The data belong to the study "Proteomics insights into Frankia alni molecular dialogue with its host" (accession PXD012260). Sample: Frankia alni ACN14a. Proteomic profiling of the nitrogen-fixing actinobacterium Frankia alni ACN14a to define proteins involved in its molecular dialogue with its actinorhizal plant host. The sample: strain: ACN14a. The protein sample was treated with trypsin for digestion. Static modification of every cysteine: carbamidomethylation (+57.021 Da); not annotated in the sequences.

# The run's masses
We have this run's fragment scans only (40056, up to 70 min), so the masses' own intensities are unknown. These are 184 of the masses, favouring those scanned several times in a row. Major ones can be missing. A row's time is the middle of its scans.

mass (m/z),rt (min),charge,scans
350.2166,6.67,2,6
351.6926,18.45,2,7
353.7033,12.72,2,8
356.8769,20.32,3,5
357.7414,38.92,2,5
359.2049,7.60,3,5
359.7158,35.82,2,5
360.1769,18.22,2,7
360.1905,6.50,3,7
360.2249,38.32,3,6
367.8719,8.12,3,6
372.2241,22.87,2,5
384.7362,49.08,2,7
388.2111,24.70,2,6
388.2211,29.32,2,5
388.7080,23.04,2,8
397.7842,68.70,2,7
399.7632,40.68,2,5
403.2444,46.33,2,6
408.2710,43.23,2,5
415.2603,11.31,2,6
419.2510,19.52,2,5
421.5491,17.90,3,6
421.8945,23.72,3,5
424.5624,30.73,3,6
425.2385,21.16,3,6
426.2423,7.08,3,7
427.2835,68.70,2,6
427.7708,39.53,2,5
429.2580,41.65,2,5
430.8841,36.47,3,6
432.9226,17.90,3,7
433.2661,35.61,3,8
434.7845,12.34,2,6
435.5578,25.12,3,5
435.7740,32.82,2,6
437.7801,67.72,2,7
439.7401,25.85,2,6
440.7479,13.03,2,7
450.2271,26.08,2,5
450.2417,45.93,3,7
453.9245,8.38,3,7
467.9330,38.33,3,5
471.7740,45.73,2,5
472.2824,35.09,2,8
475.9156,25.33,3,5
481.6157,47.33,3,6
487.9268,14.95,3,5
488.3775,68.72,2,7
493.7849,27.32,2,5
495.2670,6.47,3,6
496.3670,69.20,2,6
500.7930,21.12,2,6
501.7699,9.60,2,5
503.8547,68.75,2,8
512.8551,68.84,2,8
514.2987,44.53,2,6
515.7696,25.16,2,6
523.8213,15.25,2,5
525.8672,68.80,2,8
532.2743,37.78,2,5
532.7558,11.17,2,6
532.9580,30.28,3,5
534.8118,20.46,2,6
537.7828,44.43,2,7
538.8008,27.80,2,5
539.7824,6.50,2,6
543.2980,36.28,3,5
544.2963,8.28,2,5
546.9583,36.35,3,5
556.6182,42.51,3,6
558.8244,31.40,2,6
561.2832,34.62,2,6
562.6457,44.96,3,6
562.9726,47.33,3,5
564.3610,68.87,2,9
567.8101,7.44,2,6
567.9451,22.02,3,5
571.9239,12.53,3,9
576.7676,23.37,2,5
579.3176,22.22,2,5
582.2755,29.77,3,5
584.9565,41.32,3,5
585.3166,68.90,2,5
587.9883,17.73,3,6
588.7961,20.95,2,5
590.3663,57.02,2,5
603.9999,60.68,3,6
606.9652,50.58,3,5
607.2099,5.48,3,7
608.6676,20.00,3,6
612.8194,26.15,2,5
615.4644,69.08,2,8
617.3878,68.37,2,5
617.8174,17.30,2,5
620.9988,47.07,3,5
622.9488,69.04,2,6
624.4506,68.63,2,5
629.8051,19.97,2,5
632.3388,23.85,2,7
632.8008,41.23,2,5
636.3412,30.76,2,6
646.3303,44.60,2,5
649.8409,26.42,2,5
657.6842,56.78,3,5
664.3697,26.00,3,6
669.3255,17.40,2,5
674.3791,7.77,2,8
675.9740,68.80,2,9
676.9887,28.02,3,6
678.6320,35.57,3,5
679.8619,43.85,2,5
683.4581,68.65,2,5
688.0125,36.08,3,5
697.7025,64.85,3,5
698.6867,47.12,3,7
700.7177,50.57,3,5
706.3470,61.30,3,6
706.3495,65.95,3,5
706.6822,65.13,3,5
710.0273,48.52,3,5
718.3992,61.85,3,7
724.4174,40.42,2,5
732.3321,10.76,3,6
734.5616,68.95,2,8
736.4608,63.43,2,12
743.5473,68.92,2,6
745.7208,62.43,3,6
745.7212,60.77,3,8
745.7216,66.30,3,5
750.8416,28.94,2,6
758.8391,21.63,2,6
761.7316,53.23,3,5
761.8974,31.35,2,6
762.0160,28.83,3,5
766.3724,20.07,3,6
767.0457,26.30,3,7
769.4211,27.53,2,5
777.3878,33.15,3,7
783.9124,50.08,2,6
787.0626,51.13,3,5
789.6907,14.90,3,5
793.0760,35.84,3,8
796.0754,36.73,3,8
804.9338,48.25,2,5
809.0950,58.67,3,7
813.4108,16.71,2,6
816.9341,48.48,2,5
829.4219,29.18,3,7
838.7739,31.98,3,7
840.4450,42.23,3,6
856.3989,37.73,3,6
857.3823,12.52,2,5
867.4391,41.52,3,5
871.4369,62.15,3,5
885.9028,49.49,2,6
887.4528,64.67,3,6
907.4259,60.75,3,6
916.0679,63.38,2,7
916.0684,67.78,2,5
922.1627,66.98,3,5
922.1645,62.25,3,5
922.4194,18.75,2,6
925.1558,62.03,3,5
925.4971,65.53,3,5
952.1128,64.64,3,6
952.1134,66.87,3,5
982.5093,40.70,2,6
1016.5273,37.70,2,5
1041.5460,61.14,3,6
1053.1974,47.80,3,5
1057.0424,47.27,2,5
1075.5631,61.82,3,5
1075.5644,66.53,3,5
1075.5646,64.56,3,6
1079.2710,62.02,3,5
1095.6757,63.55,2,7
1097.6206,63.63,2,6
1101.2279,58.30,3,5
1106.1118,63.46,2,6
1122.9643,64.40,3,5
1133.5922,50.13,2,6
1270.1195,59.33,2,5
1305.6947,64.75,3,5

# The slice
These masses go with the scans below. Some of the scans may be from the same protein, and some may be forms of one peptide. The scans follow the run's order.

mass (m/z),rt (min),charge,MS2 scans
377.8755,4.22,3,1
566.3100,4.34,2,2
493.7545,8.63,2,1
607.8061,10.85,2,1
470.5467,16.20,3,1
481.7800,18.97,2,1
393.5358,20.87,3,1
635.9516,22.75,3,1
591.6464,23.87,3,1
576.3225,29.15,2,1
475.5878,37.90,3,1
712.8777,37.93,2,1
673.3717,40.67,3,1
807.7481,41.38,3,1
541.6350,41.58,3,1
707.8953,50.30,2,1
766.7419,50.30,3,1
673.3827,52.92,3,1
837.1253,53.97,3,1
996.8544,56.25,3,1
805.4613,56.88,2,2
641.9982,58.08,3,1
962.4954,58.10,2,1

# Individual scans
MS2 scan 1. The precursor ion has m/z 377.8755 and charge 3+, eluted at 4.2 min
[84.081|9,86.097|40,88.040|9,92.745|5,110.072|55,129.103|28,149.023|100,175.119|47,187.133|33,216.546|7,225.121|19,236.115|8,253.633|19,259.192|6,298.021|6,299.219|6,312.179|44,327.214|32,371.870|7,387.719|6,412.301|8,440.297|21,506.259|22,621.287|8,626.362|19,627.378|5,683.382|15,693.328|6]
Interpretation: RAVIADGHHR
Est. probability: 99%
Source protein: DUF1015 domain-containing protein (FRAAL5189, Q0RFB7)
Fragment assignments: imm L/I (86.10), imm D (88.04), imm H (110.07), y1+ (175.12), y3++ (225.12), y4++ (253.63), a3+ (299.22), y2+ (312.18), b3+ (327.21), precursor-H2O+++ (371.87), a4+ (412.30), b4+ (440.30), y4+ (506.26), y5+ (621.29), b6+ (626.36), b7+ (683.38)

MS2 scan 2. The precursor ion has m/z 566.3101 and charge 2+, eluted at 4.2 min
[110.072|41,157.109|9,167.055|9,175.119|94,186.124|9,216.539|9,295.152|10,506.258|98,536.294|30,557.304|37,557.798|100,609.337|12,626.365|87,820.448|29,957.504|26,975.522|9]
The same neutral mass as scan 1, in a different charge state and at about the same time. Recurring here: scan 1's b6+, y1+ and y4+.
Interpretation: RAVIADGHHR
Est. probability: 90%
Source protein: DUF1015 domain-containing protein (FRAAL5189, Q0RFB7)
Fragment assignments: imm H (110.07), y1-H2O+ (157.11), y1+ (175.12), y2-NH3+ (295.15), y4+ (506.26), precursor-H2O++ (557.30), precursor-NH3++ (557.80), b6-NH3+ (609.34), b6+ (626.37), b8+ (820.45), b9+ (957.50), y9+ (975.52)

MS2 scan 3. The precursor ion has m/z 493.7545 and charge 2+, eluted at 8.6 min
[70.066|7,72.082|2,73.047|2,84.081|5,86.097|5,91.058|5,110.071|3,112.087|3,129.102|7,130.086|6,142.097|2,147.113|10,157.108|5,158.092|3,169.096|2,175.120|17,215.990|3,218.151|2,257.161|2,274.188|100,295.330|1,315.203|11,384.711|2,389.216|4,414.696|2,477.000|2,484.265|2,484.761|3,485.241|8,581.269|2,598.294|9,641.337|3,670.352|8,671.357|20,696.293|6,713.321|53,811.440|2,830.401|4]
Interpretation: RTAGPDDVR
Est. probability: 99%
Source protein: Polyphosphate kinase (ppk, Q0RDL0)
Fragment assignments: imm P (70.07), imm V (72.08), imm R-NH3 (112.09), y1-H2O+ (157.11), y1-NH3+ (158.09), y1+ (175.12), y2-NH3+ (257.16), y2+ (274.19), y3+ (389.22), precursor-NH3++ (485.24), b6-NH3+ (581.27), b6+ (598.29), b7-NH3+ (696.29), b7+ (713.32), y8+ (830.40)

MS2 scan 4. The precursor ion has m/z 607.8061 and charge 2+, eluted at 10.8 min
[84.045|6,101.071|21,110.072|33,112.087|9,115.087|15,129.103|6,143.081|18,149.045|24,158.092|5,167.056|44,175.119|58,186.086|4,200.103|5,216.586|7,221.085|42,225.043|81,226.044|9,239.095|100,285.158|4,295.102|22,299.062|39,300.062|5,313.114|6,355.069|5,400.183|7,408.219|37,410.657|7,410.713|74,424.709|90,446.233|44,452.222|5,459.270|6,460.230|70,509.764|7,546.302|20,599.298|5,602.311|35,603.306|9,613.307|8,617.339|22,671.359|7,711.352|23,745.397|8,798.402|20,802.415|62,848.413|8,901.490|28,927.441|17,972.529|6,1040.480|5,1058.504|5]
Interpretation: AAQEGRPCGIR
Est. probability: 90%
Source protein: Polyphosphate kinase (ppk, Q0RDL0)
Fragment assignments: imm E-H2O (84.05), imm Q (101.07), imm R-NH3 (112.09), a2+ (115.09), b2+ (143.08), y1-NH3+ (158.09), y1+ (175.12), b4+ (400.18), y7++ (408.22), precursor-NH3++ (599.30), y5+ (602.31), b6+ (613.31), y7-NH3+ (798.40), y8-NH3+ (927.44)

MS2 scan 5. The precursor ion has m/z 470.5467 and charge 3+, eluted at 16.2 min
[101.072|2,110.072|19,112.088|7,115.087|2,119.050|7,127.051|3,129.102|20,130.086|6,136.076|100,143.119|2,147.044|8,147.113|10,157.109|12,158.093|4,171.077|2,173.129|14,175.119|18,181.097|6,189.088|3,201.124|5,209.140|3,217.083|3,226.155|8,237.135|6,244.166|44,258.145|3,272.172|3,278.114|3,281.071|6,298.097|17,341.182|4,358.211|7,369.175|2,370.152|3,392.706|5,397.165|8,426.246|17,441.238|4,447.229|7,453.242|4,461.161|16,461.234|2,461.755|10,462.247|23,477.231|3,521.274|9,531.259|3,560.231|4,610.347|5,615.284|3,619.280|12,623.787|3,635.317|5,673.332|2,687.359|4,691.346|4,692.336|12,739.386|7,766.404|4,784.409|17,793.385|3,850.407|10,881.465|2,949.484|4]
Interpretation: YCHVGTGNYNPK
Est. probability: 99%
Source protein: Polyphosphate kinase (ppk, Q0RDL0)
Fragment assignments: imm H (110.07), y1-H2O+ (129.10), y1-NH3+ (130.09), imm Y (136.08), y1+ (147.11), internal HV-CO (209.14), y2-H2O+ (226.16), internal HV (237.14), y2+ (244.17), internal VGT (258.15), internal NY (278.11), internal CH (298.10), y3-NH3+ (341.18), y3+ (358.21), internal CHV (397.17), b3+ (461.16), y4+ (521.27), b4+ (560.23), y11++ (623.79), y5+ (635.32), y6+ (692.34), y7+ (793.39), y8+ (850.41), y9+ (949.48)

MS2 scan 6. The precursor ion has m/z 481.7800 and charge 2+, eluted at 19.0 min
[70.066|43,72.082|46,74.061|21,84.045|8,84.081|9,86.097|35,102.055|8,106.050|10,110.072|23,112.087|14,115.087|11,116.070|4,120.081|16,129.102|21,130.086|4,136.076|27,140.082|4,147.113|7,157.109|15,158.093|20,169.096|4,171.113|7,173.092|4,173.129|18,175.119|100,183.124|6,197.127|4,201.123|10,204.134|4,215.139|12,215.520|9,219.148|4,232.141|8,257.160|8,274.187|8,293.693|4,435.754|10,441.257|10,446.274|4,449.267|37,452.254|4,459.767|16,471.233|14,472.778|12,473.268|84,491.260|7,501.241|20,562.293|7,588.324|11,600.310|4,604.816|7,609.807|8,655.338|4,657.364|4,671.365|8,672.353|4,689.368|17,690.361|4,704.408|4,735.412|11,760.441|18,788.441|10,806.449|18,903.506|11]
Interpretation: RAAAAFTVR
Est. probability: 99%
Source protein: DUF1015 domain-containing protein (FRAAL5189, Q0RFB7)
Fragment assignments: imm V (72.08), imm T (74.06), imm R-NH3 (112.09), imm F (120.08), y1-H2O+ (157.11), y1-NH3+ (158.09), internal TV-CO (173.13), y1+ (175.12), internal TV (201.12), y2-NH3+ (257.16), y2+ (274.19), b5+ (441.26), precursor-H2O++ (472.78), precursor-NH3++ (473.27), b6+ (588.32), b7-H2O+ (671.37), b7+ (689.37), y7+ (735.41), a8+ (760.44), b8+ (788.44), y8+ (806.45)

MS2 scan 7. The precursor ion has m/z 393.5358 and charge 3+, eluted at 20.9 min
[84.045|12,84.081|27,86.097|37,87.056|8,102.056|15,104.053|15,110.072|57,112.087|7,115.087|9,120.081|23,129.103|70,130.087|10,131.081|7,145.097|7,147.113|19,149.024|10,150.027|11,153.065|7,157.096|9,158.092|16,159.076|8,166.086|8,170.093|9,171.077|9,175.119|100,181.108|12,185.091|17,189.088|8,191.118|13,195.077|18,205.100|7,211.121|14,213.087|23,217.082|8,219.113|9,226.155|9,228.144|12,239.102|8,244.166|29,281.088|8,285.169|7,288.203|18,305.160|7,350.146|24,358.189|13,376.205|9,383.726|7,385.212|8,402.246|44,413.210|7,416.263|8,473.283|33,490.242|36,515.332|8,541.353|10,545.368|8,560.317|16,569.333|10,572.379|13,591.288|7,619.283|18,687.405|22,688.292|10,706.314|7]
Interpretation: ARFDESANIR
Est. probability: 99%
Source protein: Polyphosphate kinase (ppk, Q0RDL0)
Fragment assignments: imm E-H2O (84.05), imm L/I (86.10), imm N (87.06), imm E (102.06), imm R-NH3 (112.09), imm F (120.08), y1-NH3+ (158.09), y1+ (175.12), b2-NH3+ (211.12), b2+ (228.14), y2+ (288.20), b3-NH3+ (358.19), y3+ (402.25), y4+ (473.28), b4+ (490.24), y5+ (560.32), a5+ (591.29), b5+ (619.28), b6+ (706.31)

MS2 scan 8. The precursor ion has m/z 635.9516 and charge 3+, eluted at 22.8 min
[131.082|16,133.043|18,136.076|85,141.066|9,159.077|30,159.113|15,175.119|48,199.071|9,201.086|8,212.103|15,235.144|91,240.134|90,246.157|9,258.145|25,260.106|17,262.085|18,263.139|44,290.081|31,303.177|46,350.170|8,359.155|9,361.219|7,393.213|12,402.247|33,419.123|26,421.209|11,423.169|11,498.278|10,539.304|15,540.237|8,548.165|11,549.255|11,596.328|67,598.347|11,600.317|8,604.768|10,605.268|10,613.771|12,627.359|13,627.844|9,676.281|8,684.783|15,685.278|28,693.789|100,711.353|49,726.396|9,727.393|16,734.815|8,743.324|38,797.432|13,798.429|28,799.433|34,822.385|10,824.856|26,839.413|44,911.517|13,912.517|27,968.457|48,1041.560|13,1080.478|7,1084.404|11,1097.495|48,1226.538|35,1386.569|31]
Interpretation: ASVYVCEEEQDGHVQR
Est. probability: 99%
Source protein: DUF1015 domain-containing protein (FRAAL5189, Q0RFB7)
Fragment assignments: a2+ (131.08), imm C(cam) (133.04), imm Y (136.08), b2-H2O+ (141.07), b2+ (159.08), y1+ (175.12), internal VY-CO (235.14), b3-H2O+ (240.13), b3+ (258.15), internal VC (260.11), internal CE-CO (262.09), internal VY (263.14), internal CE (290.08), y2+ (303.18), internal SVY (350.17), a4+ (393.21), y3+ (402.25), internal CEE (419.12), b4+ (421.21), internal YVC (423.17), y4+ (539.30), internal CEEE (548.17), y9++ (549.26), y5+ (596.33), y10-H2O++ (604.77), y10-H2O++ 13C (605.27), y10++ (613.77), y11-H2O++ (684.78), y11-NH3++ (685.28), y11++ (693.79), y6+ (711.35), y12-NH3++ (734.82), y12++ (743.32), y7-NH3+ (822.39), y13++ (824.86), y7+ (839.41), y8+ (968.46), y9-NH3+ (1080.48), y9+ (1097.50), y10+ (1226.54), y11+ (1386.57)
Looks chimeric with: ASAELAEVHSVR (2+), giving b4+ (359.16), y3+ (361.22), y4+ (498.28), y7+ (797.43)

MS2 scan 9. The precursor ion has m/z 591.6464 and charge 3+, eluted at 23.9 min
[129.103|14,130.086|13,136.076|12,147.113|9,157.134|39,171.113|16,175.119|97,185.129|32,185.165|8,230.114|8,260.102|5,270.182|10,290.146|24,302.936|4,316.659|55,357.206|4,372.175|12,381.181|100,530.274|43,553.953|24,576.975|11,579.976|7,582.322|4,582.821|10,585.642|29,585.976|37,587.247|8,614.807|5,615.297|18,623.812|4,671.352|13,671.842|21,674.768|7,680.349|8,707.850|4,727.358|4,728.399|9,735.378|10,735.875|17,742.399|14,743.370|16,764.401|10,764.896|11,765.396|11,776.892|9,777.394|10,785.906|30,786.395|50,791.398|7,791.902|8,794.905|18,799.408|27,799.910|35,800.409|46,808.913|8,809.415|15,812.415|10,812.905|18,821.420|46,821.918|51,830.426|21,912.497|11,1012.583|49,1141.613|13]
Interpretation: IATQLTLRDEGREDR
Est. probability: 99%
Source protein: Thioesterase domain-containing protein (FRAAL3520, Q0RJZ7)
Fragment assignments: a2+ (157.13), y1+ (175.12), b2+ (185.13), internal TQ (230.11), y2+ (290.15), y5++ (316.66), y6-H2O++ (372.18), y6++ (381.18), y13+++ (530.27), y14+++ (553.95), precursor-H2O+++ (585.64), precursor-NH3+++ (585.98), y10-H2O++ (614.81), y10-NH3++ (615.30), y10++ (623.81), y11-H2O++ (671.35), y11-NH3++ (671.84), y11++ (680.35), y12-H2O++ (735.38), y12-NH3++ (735.88), b13++ (742.40), y13-H2O++ (785.91), y13-NH3++ (786.40), b14-NH3++ (791.40), b14-NH3++ 13C (791.90), y13++ (794.91), b14++ (799.91), b14++ 13C (800.41), y14-H2O++ (821.42), y14-NH3++ (821.92), y14++ (830.43), b9+ (1012.58), b10+ (1141.61)

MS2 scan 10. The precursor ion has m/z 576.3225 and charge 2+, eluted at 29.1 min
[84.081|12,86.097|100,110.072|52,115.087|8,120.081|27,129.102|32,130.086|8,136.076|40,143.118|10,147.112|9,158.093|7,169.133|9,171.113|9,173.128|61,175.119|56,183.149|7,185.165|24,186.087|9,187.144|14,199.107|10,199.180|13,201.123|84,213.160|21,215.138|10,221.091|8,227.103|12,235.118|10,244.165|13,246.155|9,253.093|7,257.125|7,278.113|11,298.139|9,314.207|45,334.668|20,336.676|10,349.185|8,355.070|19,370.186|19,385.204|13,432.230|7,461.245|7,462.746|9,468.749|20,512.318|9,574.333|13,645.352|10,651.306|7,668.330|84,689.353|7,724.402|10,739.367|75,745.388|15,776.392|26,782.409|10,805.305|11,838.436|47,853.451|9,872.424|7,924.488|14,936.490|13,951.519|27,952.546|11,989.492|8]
Interpretation: SLLVAPQHMR
Est. probability: 99%
Source protein: Polyphosphate kinase (ppk, Q0RDL0)
Fragment assignments: imm L/I (86.10), imm H (110.07), internal VA-CO (143.12), y1-NH3+ (158.09), internal VA (171.11), a2+ (173.13), y1+ (175.12), internal LV-CO (185.17), b2+ (201.12), internal LV (213.16), b3+ (314.21), y5++ (334.67), y6++ (370.19), y5-NH3+ (651.31), y5+ (668.33), y6+ (739.37), y7+ (838.44), y8+ (951.52)
Looks chimeric with: YGGVSLDQASR (2+), giving b2+ (221.09), b3+ (278.11), y4+ (461.25), y6+ (689.35), y7+ (776.39)

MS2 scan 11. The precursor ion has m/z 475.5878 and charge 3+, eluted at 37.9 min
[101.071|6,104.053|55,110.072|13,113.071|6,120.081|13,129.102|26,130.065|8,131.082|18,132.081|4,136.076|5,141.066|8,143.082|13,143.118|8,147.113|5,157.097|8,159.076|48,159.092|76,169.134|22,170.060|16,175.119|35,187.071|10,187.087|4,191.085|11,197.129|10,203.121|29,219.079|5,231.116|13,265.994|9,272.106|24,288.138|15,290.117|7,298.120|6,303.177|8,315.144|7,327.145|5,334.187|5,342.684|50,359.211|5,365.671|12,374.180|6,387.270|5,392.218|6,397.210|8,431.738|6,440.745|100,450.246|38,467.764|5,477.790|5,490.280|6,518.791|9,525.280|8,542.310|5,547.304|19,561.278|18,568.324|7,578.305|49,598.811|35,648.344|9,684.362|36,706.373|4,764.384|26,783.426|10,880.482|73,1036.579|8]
Interpretation: ASMVGVPVHCLVR
Est. probability: 99%
Source protein: Polyphosphate kinase (ppk, Q0RDL0)
Fragment assignments: imm M (104.05), imm H (110.07), internal VG-CO (129.10), a2+ (131.08), b2-H2O+ (141.07), internal VG (157.10), b2+ (159.08), internal VP-CO (169.13), y1+ (175.12), internal SM-CO (191.09), internal VP (197.13), internal MV-CO (203.12), internal SM (219.08), internal MV (231.12), b3-H2O+ (272.11), internal MVG (288.14), b3+ (290.12), internal PVH (334.19), y5++ (342.68), y3+ (387.27), y6++ (392.22), y7++ (440.75), y8++ (490.28), y9++ (518.79), y4+ (547.30), y10++ (568.32), y5+ (684.36), internal PVHCLV (706.37), y6+ (783.43), y7+ (880.48), y9+ (1036.58)

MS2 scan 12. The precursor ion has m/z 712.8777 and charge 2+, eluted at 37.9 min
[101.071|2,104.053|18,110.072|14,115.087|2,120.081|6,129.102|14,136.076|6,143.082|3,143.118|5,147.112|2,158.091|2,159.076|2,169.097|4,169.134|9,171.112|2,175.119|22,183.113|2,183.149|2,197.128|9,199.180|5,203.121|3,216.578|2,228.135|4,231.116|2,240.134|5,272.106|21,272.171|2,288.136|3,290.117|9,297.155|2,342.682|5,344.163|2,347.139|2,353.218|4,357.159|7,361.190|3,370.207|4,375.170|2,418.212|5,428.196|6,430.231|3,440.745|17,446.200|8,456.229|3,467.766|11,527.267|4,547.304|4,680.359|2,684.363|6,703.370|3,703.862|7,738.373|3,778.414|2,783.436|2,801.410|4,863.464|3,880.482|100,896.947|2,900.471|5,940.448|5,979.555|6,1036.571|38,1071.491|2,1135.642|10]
Same neutral mass as scan 11, at another charge and at about the same time. Shared peaks include scan 11's b3+, y1+, y4+, y5+, y6+, y7+, y7++ and y9+.
Interpretation: ASMVGVPVHCLVR
Est. probability: 99%
Source protein: Polyphosphate kinase (ppk, Q0RDL0)
Fragment assignments: imm M (104.05), imm H (110.07), y1-NH3+ (158.09), b2+ (159.08), internal VP-CO (169.13), y1+ (175.12), internal VP (197.13), internal MV-CO (203.12), internal MV (231.12), b3-H2O+ (272.11), internal MVG (288.14), b3+ (290.12), internal VGVP (353.22), internal SMVG (375.17), a5+ (418.21), b5-H2O+ (428.20), y7++ (440.75), b5+ (446.20), b6-H2O+ (527.27), y4+ (547.30), y5+ (684.36), precursor-H2O++ (703.86), y6+ (783.44), y7-NH3+ (863.46), y7+ (880.48), y8+ (979.56), y9+ (1036.57), y10+ (1135.64)

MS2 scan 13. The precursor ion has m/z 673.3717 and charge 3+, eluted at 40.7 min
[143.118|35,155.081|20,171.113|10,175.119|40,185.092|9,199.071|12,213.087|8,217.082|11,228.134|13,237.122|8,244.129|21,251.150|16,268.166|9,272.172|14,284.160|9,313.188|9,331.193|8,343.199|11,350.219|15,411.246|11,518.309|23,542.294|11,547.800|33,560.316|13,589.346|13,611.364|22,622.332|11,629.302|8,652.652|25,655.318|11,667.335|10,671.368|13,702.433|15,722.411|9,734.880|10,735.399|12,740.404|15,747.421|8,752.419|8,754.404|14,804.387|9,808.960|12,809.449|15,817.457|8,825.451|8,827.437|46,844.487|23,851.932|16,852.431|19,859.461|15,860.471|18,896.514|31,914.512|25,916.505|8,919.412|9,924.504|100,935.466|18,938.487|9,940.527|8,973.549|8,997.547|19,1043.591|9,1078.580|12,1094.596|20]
Interpretation: GICALRPGVPGLSETVHVR
Est. probability: 99%
Source protein: Polyphosphate kinase (ppk, Q0RDL0)
Fragment assignments: a2+ (143.12), internal PG (155.08), b2+ (171.11), y1+ (175.12), internal PGL (268.17), y3+ (411.25), y10++ (547.80), y5+ (611.36), b6+ (671.37), y6+ (740.40), y14++ (752.42), y15++ (808.96), b8+ (825.45), y7+ (827.44), y16++ (844.49), a9+ (896.51), b9+ (924.50), y8+ (940.53), y9+ (997.55), b11+ (1078.58), y10+ (1094.60)
Looks chimeric with: ESVSFSHSDKPDLAPFVR (3+), giving b2+ (217.08), y4+ (518.31), y5+ (589.35), y6+ (702.43), y7+ (817.46), y8+ (914.51)

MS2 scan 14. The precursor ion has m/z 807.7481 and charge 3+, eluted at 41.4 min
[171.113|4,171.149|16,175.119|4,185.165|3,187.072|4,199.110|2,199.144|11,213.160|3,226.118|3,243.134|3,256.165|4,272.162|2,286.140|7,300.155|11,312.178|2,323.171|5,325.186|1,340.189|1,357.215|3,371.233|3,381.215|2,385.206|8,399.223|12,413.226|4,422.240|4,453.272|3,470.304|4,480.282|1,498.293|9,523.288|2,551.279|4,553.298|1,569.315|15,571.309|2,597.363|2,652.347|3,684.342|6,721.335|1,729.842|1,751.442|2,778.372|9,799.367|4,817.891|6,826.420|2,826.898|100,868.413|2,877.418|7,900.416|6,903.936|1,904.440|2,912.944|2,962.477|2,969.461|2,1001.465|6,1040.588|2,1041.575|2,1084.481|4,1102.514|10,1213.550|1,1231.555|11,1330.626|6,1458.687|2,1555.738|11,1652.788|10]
Interpretation: VVGELVATPPQVETTTDDGVTHR
Est. probability: 99%
Source protein: DUF1015 domain-containing protein (FRAAL5189, Q0RFB7)
Fragment assignments: internal VA (171.11), a2+ (171.15), y1+ (175.12), internal LV-CO (185.17), internal GE (187.07), b2+ (199.14), internal LV (213.16), internal PQ (226.12), internal EL (243.13), b3+ (256.17), internal VAT (272.16), internal VGE (286.14), internal GEL (300.16), y2+ (312.18), internal PPQ (323.17), internal PQV (325.19), a4+ (357.22), b4+ (385.21), internal VGEL (399.22), y3+ (413.23), internal PPQV (422.24), b5-H2O+ (480.28), b5+ (498.29), internal PPQVE (551.28), y5+ (569.32), b6+ (597.36), y6+ (684.34), y13-NH3++ (721.34), y13++ (729.84), b8-H2O+ (751.44), y14++ (778.37), y7+ (799.37), y15-H2O++ (817.89), y15++ (826.90), y16-H2O++ (868.41), y16++ (877.42), y8+ (900.42), y17-H2O++ (903.94), y17-H2O++ 13C (904.44), y17++ (912.94), y18++ (962.48), y9+ (1001.47), y10+ (1102.51), y11-H2O+ (1213.55), y11+ (1231.56), y12+ (1330.63), y13+ (1458.69), y14+ (1555.74), y15+ (1652.79)

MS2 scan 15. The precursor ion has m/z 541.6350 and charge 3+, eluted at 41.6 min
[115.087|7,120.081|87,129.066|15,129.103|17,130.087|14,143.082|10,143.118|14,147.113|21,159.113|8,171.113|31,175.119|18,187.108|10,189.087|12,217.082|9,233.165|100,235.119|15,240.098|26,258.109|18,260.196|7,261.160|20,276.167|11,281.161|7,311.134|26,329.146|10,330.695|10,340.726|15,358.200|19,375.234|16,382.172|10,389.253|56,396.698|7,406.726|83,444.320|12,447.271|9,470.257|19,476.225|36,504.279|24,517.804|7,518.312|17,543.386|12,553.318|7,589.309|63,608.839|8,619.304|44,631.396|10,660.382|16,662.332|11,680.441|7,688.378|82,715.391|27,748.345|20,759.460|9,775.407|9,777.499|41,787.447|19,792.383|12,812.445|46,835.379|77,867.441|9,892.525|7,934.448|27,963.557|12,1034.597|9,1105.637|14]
Interpretation: FIEQAAADPHVLAIK
Est. probability: 99%
Source protein: Polyphosphate kinase (ppk, Q0RDL0)
Fragment assignments: imm F (120.08), y1-H2O+ (129.10), y1-NH3+ (130.09), y1+ (147.11), a2+ (233.17), internal AAD (258.11), y2+ (260.20), b2+ (261.16), internal EQA-H2O (311.13), internal EQA (329.15), y6++ (340.73), y7++ (389.25), y4+ (444.32), internal PHVL (447.27), y10++ (517.80), internal PHVLA (518.31), y5+ (543.39), y11++ (553.32), y12-NH3++ (608.84), internal PHVLAI (631.40), y6+ (680.44), y7+ (777.50), y8+ (892.53), y9+ (963.56), y10+ (1034.60), y11+ (1105.64)
Looks chimeric with: GRFDLVVSEDEVTR (3+), giving y1+ (175.12), y2+ (276.17), y3+ (375.23), b4+ (476.23), y4+ (504.28), b5+ (589.31), y5+ (619.30), b6+ (688.38), y6+ (748.35), b7+ (787.45), y7+ (835.38), y8+ (934.45)

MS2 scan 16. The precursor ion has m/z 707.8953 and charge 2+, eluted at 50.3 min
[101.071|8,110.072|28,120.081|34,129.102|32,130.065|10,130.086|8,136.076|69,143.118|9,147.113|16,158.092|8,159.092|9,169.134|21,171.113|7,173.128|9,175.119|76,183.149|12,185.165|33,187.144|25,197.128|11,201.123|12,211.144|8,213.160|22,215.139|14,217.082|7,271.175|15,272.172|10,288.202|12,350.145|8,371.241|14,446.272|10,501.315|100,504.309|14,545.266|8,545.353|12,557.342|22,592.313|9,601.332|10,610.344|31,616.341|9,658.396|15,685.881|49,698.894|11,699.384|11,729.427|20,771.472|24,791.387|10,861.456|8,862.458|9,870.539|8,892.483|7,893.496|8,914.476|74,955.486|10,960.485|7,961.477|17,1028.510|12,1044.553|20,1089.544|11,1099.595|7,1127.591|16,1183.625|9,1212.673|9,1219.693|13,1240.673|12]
Interpretation: TLREWLDGGVLR
Est. probability: 99%
Source protein: DUF1015 domain-containing protein (FRAAL5189, Q0RFB7)
Fragment assignments: y1-NH3+ (158.09), imm W (159.09), y1+ (175.12), internal VL-CO (185.17), a2+ (187.14), b2-H2O+ (197.13), internal VL (213.16), b2+ (215.14), y2-NH3+ (271.18), y2+ (288.20), b3+ (371.24), y5+ (501.32), y10-NH3++ (592.31), y6+ (616.34), precursor-H2O++ (698.89), precursor-NH3++ (699.38), y7+ (729.43), b7+ (914.48), b9+ (1028.51), y9+ (1044.55), a10+ (1099.60), b10+ (1127.59), y10-NH3+ (1183.63), a11+ (1212.67), b11+ (1240.67)

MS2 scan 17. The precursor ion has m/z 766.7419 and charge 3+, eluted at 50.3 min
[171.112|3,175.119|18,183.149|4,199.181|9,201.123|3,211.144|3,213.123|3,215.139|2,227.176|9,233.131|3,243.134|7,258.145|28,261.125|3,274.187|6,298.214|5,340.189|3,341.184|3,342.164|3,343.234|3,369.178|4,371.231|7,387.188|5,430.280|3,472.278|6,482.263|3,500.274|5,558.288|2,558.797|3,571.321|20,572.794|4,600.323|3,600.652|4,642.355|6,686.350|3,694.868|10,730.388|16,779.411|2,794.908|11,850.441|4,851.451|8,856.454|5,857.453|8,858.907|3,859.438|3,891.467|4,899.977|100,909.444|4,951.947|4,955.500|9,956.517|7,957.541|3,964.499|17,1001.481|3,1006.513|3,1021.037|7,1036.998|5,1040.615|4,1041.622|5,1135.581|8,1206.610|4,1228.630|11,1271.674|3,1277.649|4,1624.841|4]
Interpretation: SGLLEPLEAPRPPAPSDLPADR
Est. probability: 99%
Source protein: Polyphosphate kinase (ppk, Q0RDL0)
Fragment assignments: internal GL (171.11), y1+ (175.12), internal PL-CO (183.15), internal LL-CO (199.18), internal PL (211.14), internal LE-CO (215.14), internal LL (227.18), internal LE (243.13), b3+ (258.15), internal LEP (340.19), a4+ (343.23), b4+ (371.23), a5+ (472.28), b5-H2O+ (482.26), b5+ (500.27), y5+ (571.32), y6+ (686.35), y13++ (694.87), y14++ (730.39), y15++ (794.91), y16++ (851.45), y17-NH3++ (891.47), y17++ (899.98), y18-H2O++ (955.50), y18++ (964.50), y19++ (1021.04), y11+ (1135.58)

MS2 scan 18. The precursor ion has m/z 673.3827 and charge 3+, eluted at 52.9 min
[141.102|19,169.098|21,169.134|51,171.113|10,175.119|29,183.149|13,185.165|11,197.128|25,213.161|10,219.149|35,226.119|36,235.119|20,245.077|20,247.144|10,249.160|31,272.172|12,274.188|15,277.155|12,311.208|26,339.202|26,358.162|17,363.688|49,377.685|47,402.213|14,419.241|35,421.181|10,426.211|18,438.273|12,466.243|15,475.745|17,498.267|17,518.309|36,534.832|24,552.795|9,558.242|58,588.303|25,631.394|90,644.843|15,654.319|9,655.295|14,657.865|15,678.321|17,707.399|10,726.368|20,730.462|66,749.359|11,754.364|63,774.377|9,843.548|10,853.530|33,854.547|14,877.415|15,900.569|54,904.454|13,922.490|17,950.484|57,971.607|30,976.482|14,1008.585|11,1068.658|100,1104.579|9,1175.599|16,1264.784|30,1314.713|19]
Interpretation: PHADHPVPVPAGLVLVPFR
Est. probability: 99%
Source protein: DUF1015 domain-containing protein (FRAAL5189, Q0RFB7)
Fragment assignments: internal PA-CO (141.10), internal PA (169.10), internal PV-CO (169.13), internal GL (171.11), y1+ (175.12), internal LV-CO (185.17), internal PV (197.13), internal LV (213.16), internal PAG (226.12), b2+ (235.12), internal PAGL (339.20), b7++ (377.69), y3-NH3+ (402.21), y3+ (419.24), b4+ (421.18), b8++ (426.21), internal PAGLV (438.27), b9++ (475.75), y4+ (518.31), y10++ (534.83), b5+ (558.24), b12++ (588.30), y5+ (631.39), b13++ (644.84), b6+ (655.30), a7+ (726.37), y6+ (730.46), b7+ (754.36), y7+ (843.55), y8+ (900.57), a9+ (922.49), b9+ (950.48), y9+ (971.61), y10+ (1068.66), b12+ (1175.60), y12+ (1264.78)

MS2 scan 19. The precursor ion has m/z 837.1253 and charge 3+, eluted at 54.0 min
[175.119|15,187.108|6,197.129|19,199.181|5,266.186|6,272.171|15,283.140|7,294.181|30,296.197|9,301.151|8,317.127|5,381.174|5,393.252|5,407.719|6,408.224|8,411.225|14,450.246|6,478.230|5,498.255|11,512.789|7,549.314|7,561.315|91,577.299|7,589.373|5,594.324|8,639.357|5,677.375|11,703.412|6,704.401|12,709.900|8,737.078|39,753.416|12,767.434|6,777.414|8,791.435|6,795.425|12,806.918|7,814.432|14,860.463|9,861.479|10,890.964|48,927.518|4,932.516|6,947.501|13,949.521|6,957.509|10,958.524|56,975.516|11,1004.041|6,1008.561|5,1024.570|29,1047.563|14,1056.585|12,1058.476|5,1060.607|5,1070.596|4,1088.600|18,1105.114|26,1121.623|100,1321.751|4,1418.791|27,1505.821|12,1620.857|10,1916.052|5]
Interpretation: VSNPPVPVVDSPSLPPLHQVFGAR
Est. probability: 99%
Source protein: Thioesterase domain-containing protein (FRAAL3520, Q0RJZ7)
Fragment assignments: y1+ (175.12), b2+ (187.11), internal PV (197.13), b3-H2O+ (283.14), internal PPV (294.18), internal VPV (296.20), b3+ (301.15), b4-NH3+ (381.17), internal PVPV (393.25), y7++ (407.72), internal NPPV (408.22), internal PVVD (411.23), y4+ (450.25), b5-NH3+ (478.23), internal PVVDS (498.26), y9++ (512.79), y5+ (549.31), y10++ (561.32), b6-NH3+ (577.30), internal PPVPVV (589.37), b6+ (594.32), y6+ (677.38), y13++ (709.90), y21+++ (737.08), y14++ (753.42), y7+ (814.43), y16++ (860.46), y8+ (927.52), y18-H2O++ (949.52), y18++ (958.52), y9+ (1024.57), y20++ (1056.59), y21++ (1105.11), y10+ (1121.62), y13+ (1418.79), y14+ (1505.82), y15+ (1620.86), y18+ (1916.05)

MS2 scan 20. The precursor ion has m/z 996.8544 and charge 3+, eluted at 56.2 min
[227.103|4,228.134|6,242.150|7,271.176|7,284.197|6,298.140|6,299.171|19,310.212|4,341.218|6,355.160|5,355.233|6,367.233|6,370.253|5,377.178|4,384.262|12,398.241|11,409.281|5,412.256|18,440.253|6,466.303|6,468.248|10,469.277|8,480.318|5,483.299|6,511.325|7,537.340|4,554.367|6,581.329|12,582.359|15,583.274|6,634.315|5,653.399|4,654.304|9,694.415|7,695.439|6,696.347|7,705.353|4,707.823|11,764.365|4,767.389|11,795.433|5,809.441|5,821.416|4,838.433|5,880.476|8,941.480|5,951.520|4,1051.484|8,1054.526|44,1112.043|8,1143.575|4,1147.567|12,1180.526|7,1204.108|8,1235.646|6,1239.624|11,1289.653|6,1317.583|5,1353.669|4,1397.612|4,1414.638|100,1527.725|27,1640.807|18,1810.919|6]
Interpretation: GLIGAVALADPEAGIILPHENTMAGTVSDR
Est. probability: 99%
Source protein: DUF1015 domain-containing protein (FRAAL5189, Q0RFB7)
Fragment assignments: internal PE (227.10), internal GAV (228.13), internal IGA (242.15), b3+ (284.20), internal PEA (298.14), internal GAVA (299.17), b4+ (341.22), internal PEAG (355.16), internal LIGA (355.23), y3+ (377.18), a5+ (384.26), b5+ (412.26), internal PEAGI (468.25), b6+ (511.33), a7+ (554.37), internal PEAGII (581.33), b7+ (582.36), y6+ (634.32), b8+ (695.44), y7+ (705.35), y13++ (707.82), y14++ (764.37), y18++ (941.48), y10+ (1051.48), y20++ (1054.53), y21++ (1112.04), y22++ (1147.57), y11+ (1180.53), y23++ (1204.11), y24++ (1239.62), y12+ (1317.58), y13-NH3+ (1397.61), y13+ (1414.64), y14+ (1527.73), y15+ (1640.81), y17+ (1810.92)

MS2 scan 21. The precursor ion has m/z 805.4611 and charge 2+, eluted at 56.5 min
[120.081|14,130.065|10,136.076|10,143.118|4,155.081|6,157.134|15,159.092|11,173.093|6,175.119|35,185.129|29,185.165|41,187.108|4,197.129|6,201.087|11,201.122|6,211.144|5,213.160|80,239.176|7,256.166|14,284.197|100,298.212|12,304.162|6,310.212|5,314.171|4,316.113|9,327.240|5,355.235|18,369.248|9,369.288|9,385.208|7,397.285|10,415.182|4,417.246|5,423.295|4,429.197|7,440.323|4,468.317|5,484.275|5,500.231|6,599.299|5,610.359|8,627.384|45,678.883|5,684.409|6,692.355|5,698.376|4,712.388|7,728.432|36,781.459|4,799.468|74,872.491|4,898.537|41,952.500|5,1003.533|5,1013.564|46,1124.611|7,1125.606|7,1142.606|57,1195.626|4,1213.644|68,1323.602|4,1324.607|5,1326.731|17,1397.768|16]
Interpretation: VLALAEDVATPLLER
Est. probability: 99%
Source protein: Polyphosphate kinase (ppk, Q0RDL0)
Fragment assignments: internal AT-H2O (155.08), internal LA-CO (157.13), internal AT (173.09), y1+ (175.12), internal LA (185.13), a2+ (185.17), internal AE (201.09), internal PL (211.14), b2+ (213.16), internal ALA (256.17), b3+ (284.20), internal LAL (298.21), y2+ (304.16), internal LAE (314.17), internal AED (316.11), internal LALA (369.25), a4+ (369.29), internal ALAE (385.21), b4+ (397.29), internal AEDV (415.18), y3+ (417.25), internal LAED (429.20), a5+ (440.32), b5+ (468.32), y5-NH3+ (610.36), y5+ (627.38), b7+ (712.39), y6+ (728.43), y7-H2O+ (781.46), y7+ (799.47), y8+ (898.54), y9+ (1013.56), y10+ (1142.61), y11-H2O+ (1195.63), y11+ (1213.64), y12+ (1326.73), y13+ (1397.77)

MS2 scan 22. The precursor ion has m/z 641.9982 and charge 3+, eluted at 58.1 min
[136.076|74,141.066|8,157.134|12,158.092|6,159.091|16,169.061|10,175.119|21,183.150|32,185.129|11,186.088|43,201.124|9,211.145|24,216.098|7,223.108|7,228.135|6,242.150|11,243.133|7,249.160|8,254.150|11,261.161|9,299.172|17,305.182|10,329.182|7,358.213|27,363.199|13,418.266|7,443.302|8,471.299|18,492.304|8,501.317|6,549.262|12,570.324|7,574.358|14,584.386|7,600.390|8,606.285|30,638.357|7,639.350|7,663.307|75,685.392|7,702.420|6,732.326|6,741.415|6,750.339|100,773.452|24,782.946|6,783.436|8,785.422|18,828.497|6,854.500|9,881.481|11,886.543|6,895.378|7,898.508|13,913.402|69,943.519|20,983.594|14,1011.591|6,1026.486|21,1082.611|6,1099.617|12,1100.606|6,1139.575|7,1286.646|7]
Interpretation: ANLEPIFLLYSGGGETSR
Est. probability: 99%
Source protein: DUF1015 domain-containing protein (FRAAL5189, Q0RFB7)
Fragment assignments: imm Y (136.08), a2+ (158.09), b2-NH3+ (169.06), y1+ (175.12), internal PI-CO (183.15), b2+ (186.09), internal PI (211.15), internal NL (228.14), internal LE (243.13), internal IF (261.16), b3+ (299.17), internal PIF (358.21), y3+ (363.20), internal PIFL (471.30), y5+ (549.26), internal PIFLL (584.39), y6+ (606.29), b6+ (638.36), y7+ (663.31), y8-H2O+ (732.33), y8+ (750.34), b7+ (785.42), b8-NH3+ (881.48), b8+ (898.51), y9+ (913.40), b9+ (1011.59), y10+ (1026.49), y11+ (1139.58), y12+ (1286.65)
Looks chimeric with: AGISQIVWSPIAQGVLTGK (3+), giving b3+ (242.15), y3+ (305.18), b4+ (329.18), y4+ (418.27), b6+ (570.32), y6+ (574.36), y7+ (702.42), y8+ (773.45), y9+ (886.54), y10+ (983.59)

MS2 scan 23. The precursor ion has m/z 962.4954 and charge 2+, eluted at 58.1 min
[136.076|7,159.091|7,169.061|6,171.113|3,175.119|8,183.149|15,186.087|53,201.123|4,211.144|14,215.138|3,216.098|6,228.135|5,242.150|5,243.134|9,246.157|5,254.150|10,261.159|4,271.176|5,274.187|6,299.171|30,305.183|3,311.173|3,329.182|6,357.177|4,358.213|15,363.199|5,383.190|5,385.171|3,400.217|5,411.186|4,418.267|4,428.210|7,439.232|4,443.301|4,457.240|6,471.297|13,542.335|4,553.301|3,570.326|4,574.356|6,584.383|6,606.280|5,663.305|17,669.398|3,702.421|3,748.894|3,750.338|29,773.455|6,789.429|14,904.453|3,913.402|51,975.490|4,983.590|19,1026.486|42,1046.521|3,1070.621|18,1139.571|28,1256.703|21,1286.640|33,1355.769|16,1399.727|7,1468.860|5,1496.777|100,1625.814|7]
The same neutral mass as scan 22, in a different charge state and at about the same time. Shared peaks include scan 22's y3+, y6+, y7+, y8+, y9+, y10+, y11+ and y12+.
Interpretation: ANLEPIFLLYSGGGETSR
Est. probability: 99%
Source protein: DUF1015 domain-containing protein (FRAAL5189, Q0RFB7)
Fragment assignments: imm Y (136.08), b2-NH3+ (169.06), y1+ (175.12), internal PI-CO (183.15), b2+ (186.09), internal PI (211.14), internal LE-CO (215.14), internal NL (228.14), internal LE (243.13), internal IF (261.16), a3+ (271.18), b3+ (299.17), internal NLE (357.18), internal PIF (358.21), y3+ (363.20), a4+ (400.22), b4-NH3+ (411.19), b4+ (428.21), internal PIFL (471.30), internal PIFLL (584.38), y6+ (606.28), y7+ (663.31), y14++ (748.89), y8+ (750.34), y9+ (913.40), y10+ (1026.49), y11+ (1139.57), y12+ (1286.64), y13+ (1399.73), y14+ (1496.78), y15+ (1625.81)
Looks chimeric with: AGISQIVWSPIAQGVLTGK (2+), giving b3+ (242.15), y3+ (305.18), b4+ (329.18), y4+ (418.27), b5+ (457.24), b6+ (570.33), y6+ (574.36), b7+ (669.40), y8+ (773.46), y10+ (983.59), y11+ (1070.62), y12+ (1256.70), y13+ (1355.77), y14+ (1468.86)

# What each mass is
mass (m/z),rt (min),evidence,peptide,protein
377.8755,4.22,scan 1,RAVIADGHHR,DUF1015 domain-containing protein (Q0RFB7)
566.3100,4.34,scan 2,RAVIADGHHR,DUF1015 domain-containing protein (Q0RFB7)
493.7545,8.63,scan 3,RTAGPDDVR,ppk
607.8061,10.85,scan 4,AAQEGRPCGIR,ppk
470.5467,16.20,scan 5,YCHVGTGNYNPK,ppk
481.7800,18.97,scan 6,RAAAAFTVR,DUF1015 domain-containing protein (Q0RFB7)
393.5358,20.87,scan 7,ARFDESANIR,ppk
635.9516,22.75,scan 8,ASVYVCEEEQDGHVQR,DUF1015 domain-containing protein (Q0RFB7)
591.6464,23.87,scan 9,IATQLTLRDEGREDR,Thioesterase domain-containing protein (Q0RJZ7)
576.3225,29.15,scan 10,SLLVAPQHMR,ppk
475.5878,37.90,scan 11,ASMVGVPVHCLVR,ppk
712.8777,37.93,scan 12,ASMVGVPVHCLVR,ppk
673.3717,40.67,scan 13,GICALRPGVPGLSETVHVR,ppk
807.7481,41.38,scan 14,VVGELVATPPQVETTTDDGVTHR,DUF1015 domain-containing protein (Q0RFB7)
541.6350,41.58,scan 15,FIEQAAADPHVLAIK,ppk
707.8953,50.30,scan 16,TLREWLDGGVLR,DUF1015 domain-containing protein (Q0RFB7)
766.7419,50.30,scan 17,SGLLEPLEAPRPPAPSDLPADR,ppk
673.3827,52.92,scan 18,PHADHPVPVPAGLVLVPFR,DUF1015 domain-containing protein (Q0RFB7)
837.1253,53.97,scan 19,VSNPPVPVVDSPSLPPLHQVFGAR,Thioesterase domain-containing protein (Q0RJZ7)
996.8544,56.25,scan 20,GLIGAVALADPEAGIILPHENTMAGTVSDR,DUF1015 domain-containing protein (Q0RFB7)
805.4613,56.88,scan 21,VLALAEDVATPLLER,ppk
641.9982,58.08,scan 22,ANLEPIFLLYSGGGETSR,DUF1015 domain-containing protein (Q0RFB7)
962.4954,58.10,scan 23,ANLEPIFLLYSGGGETSR,DUF1015 domain-containing protein (Q0RFB7)

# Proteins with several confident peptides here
- Scans 1, 2, 6, 8, 14, 16, 18, 20, 22 and 23: 8 peptides of DUF1015 domain-containing protein (FRAAL5189, Q0RFB7). These scans cover residues 5-23, 77-88, 93-138, 147-187, 208-217 and 273-281 of its 470 residues.
- Scans 3, 4, 5, 7, 10, 11, 12, 13, 15, 17 and 21: 10 peptides of Polyphosphate kinase (ppk, Q0RDL0). These scans cover residues 14-35, 50-64, 397-411, 445-454, 493-504, 543-552, 565-575, 593-624 and 702-710 of its 728 residues.
- Scans 9 and 19: 2 peptides of Thioesterase domain-containing protein (FRAAL3520, Q0RJZ7). These scans cover residues 149-172 and 253-267 of its 279 residues.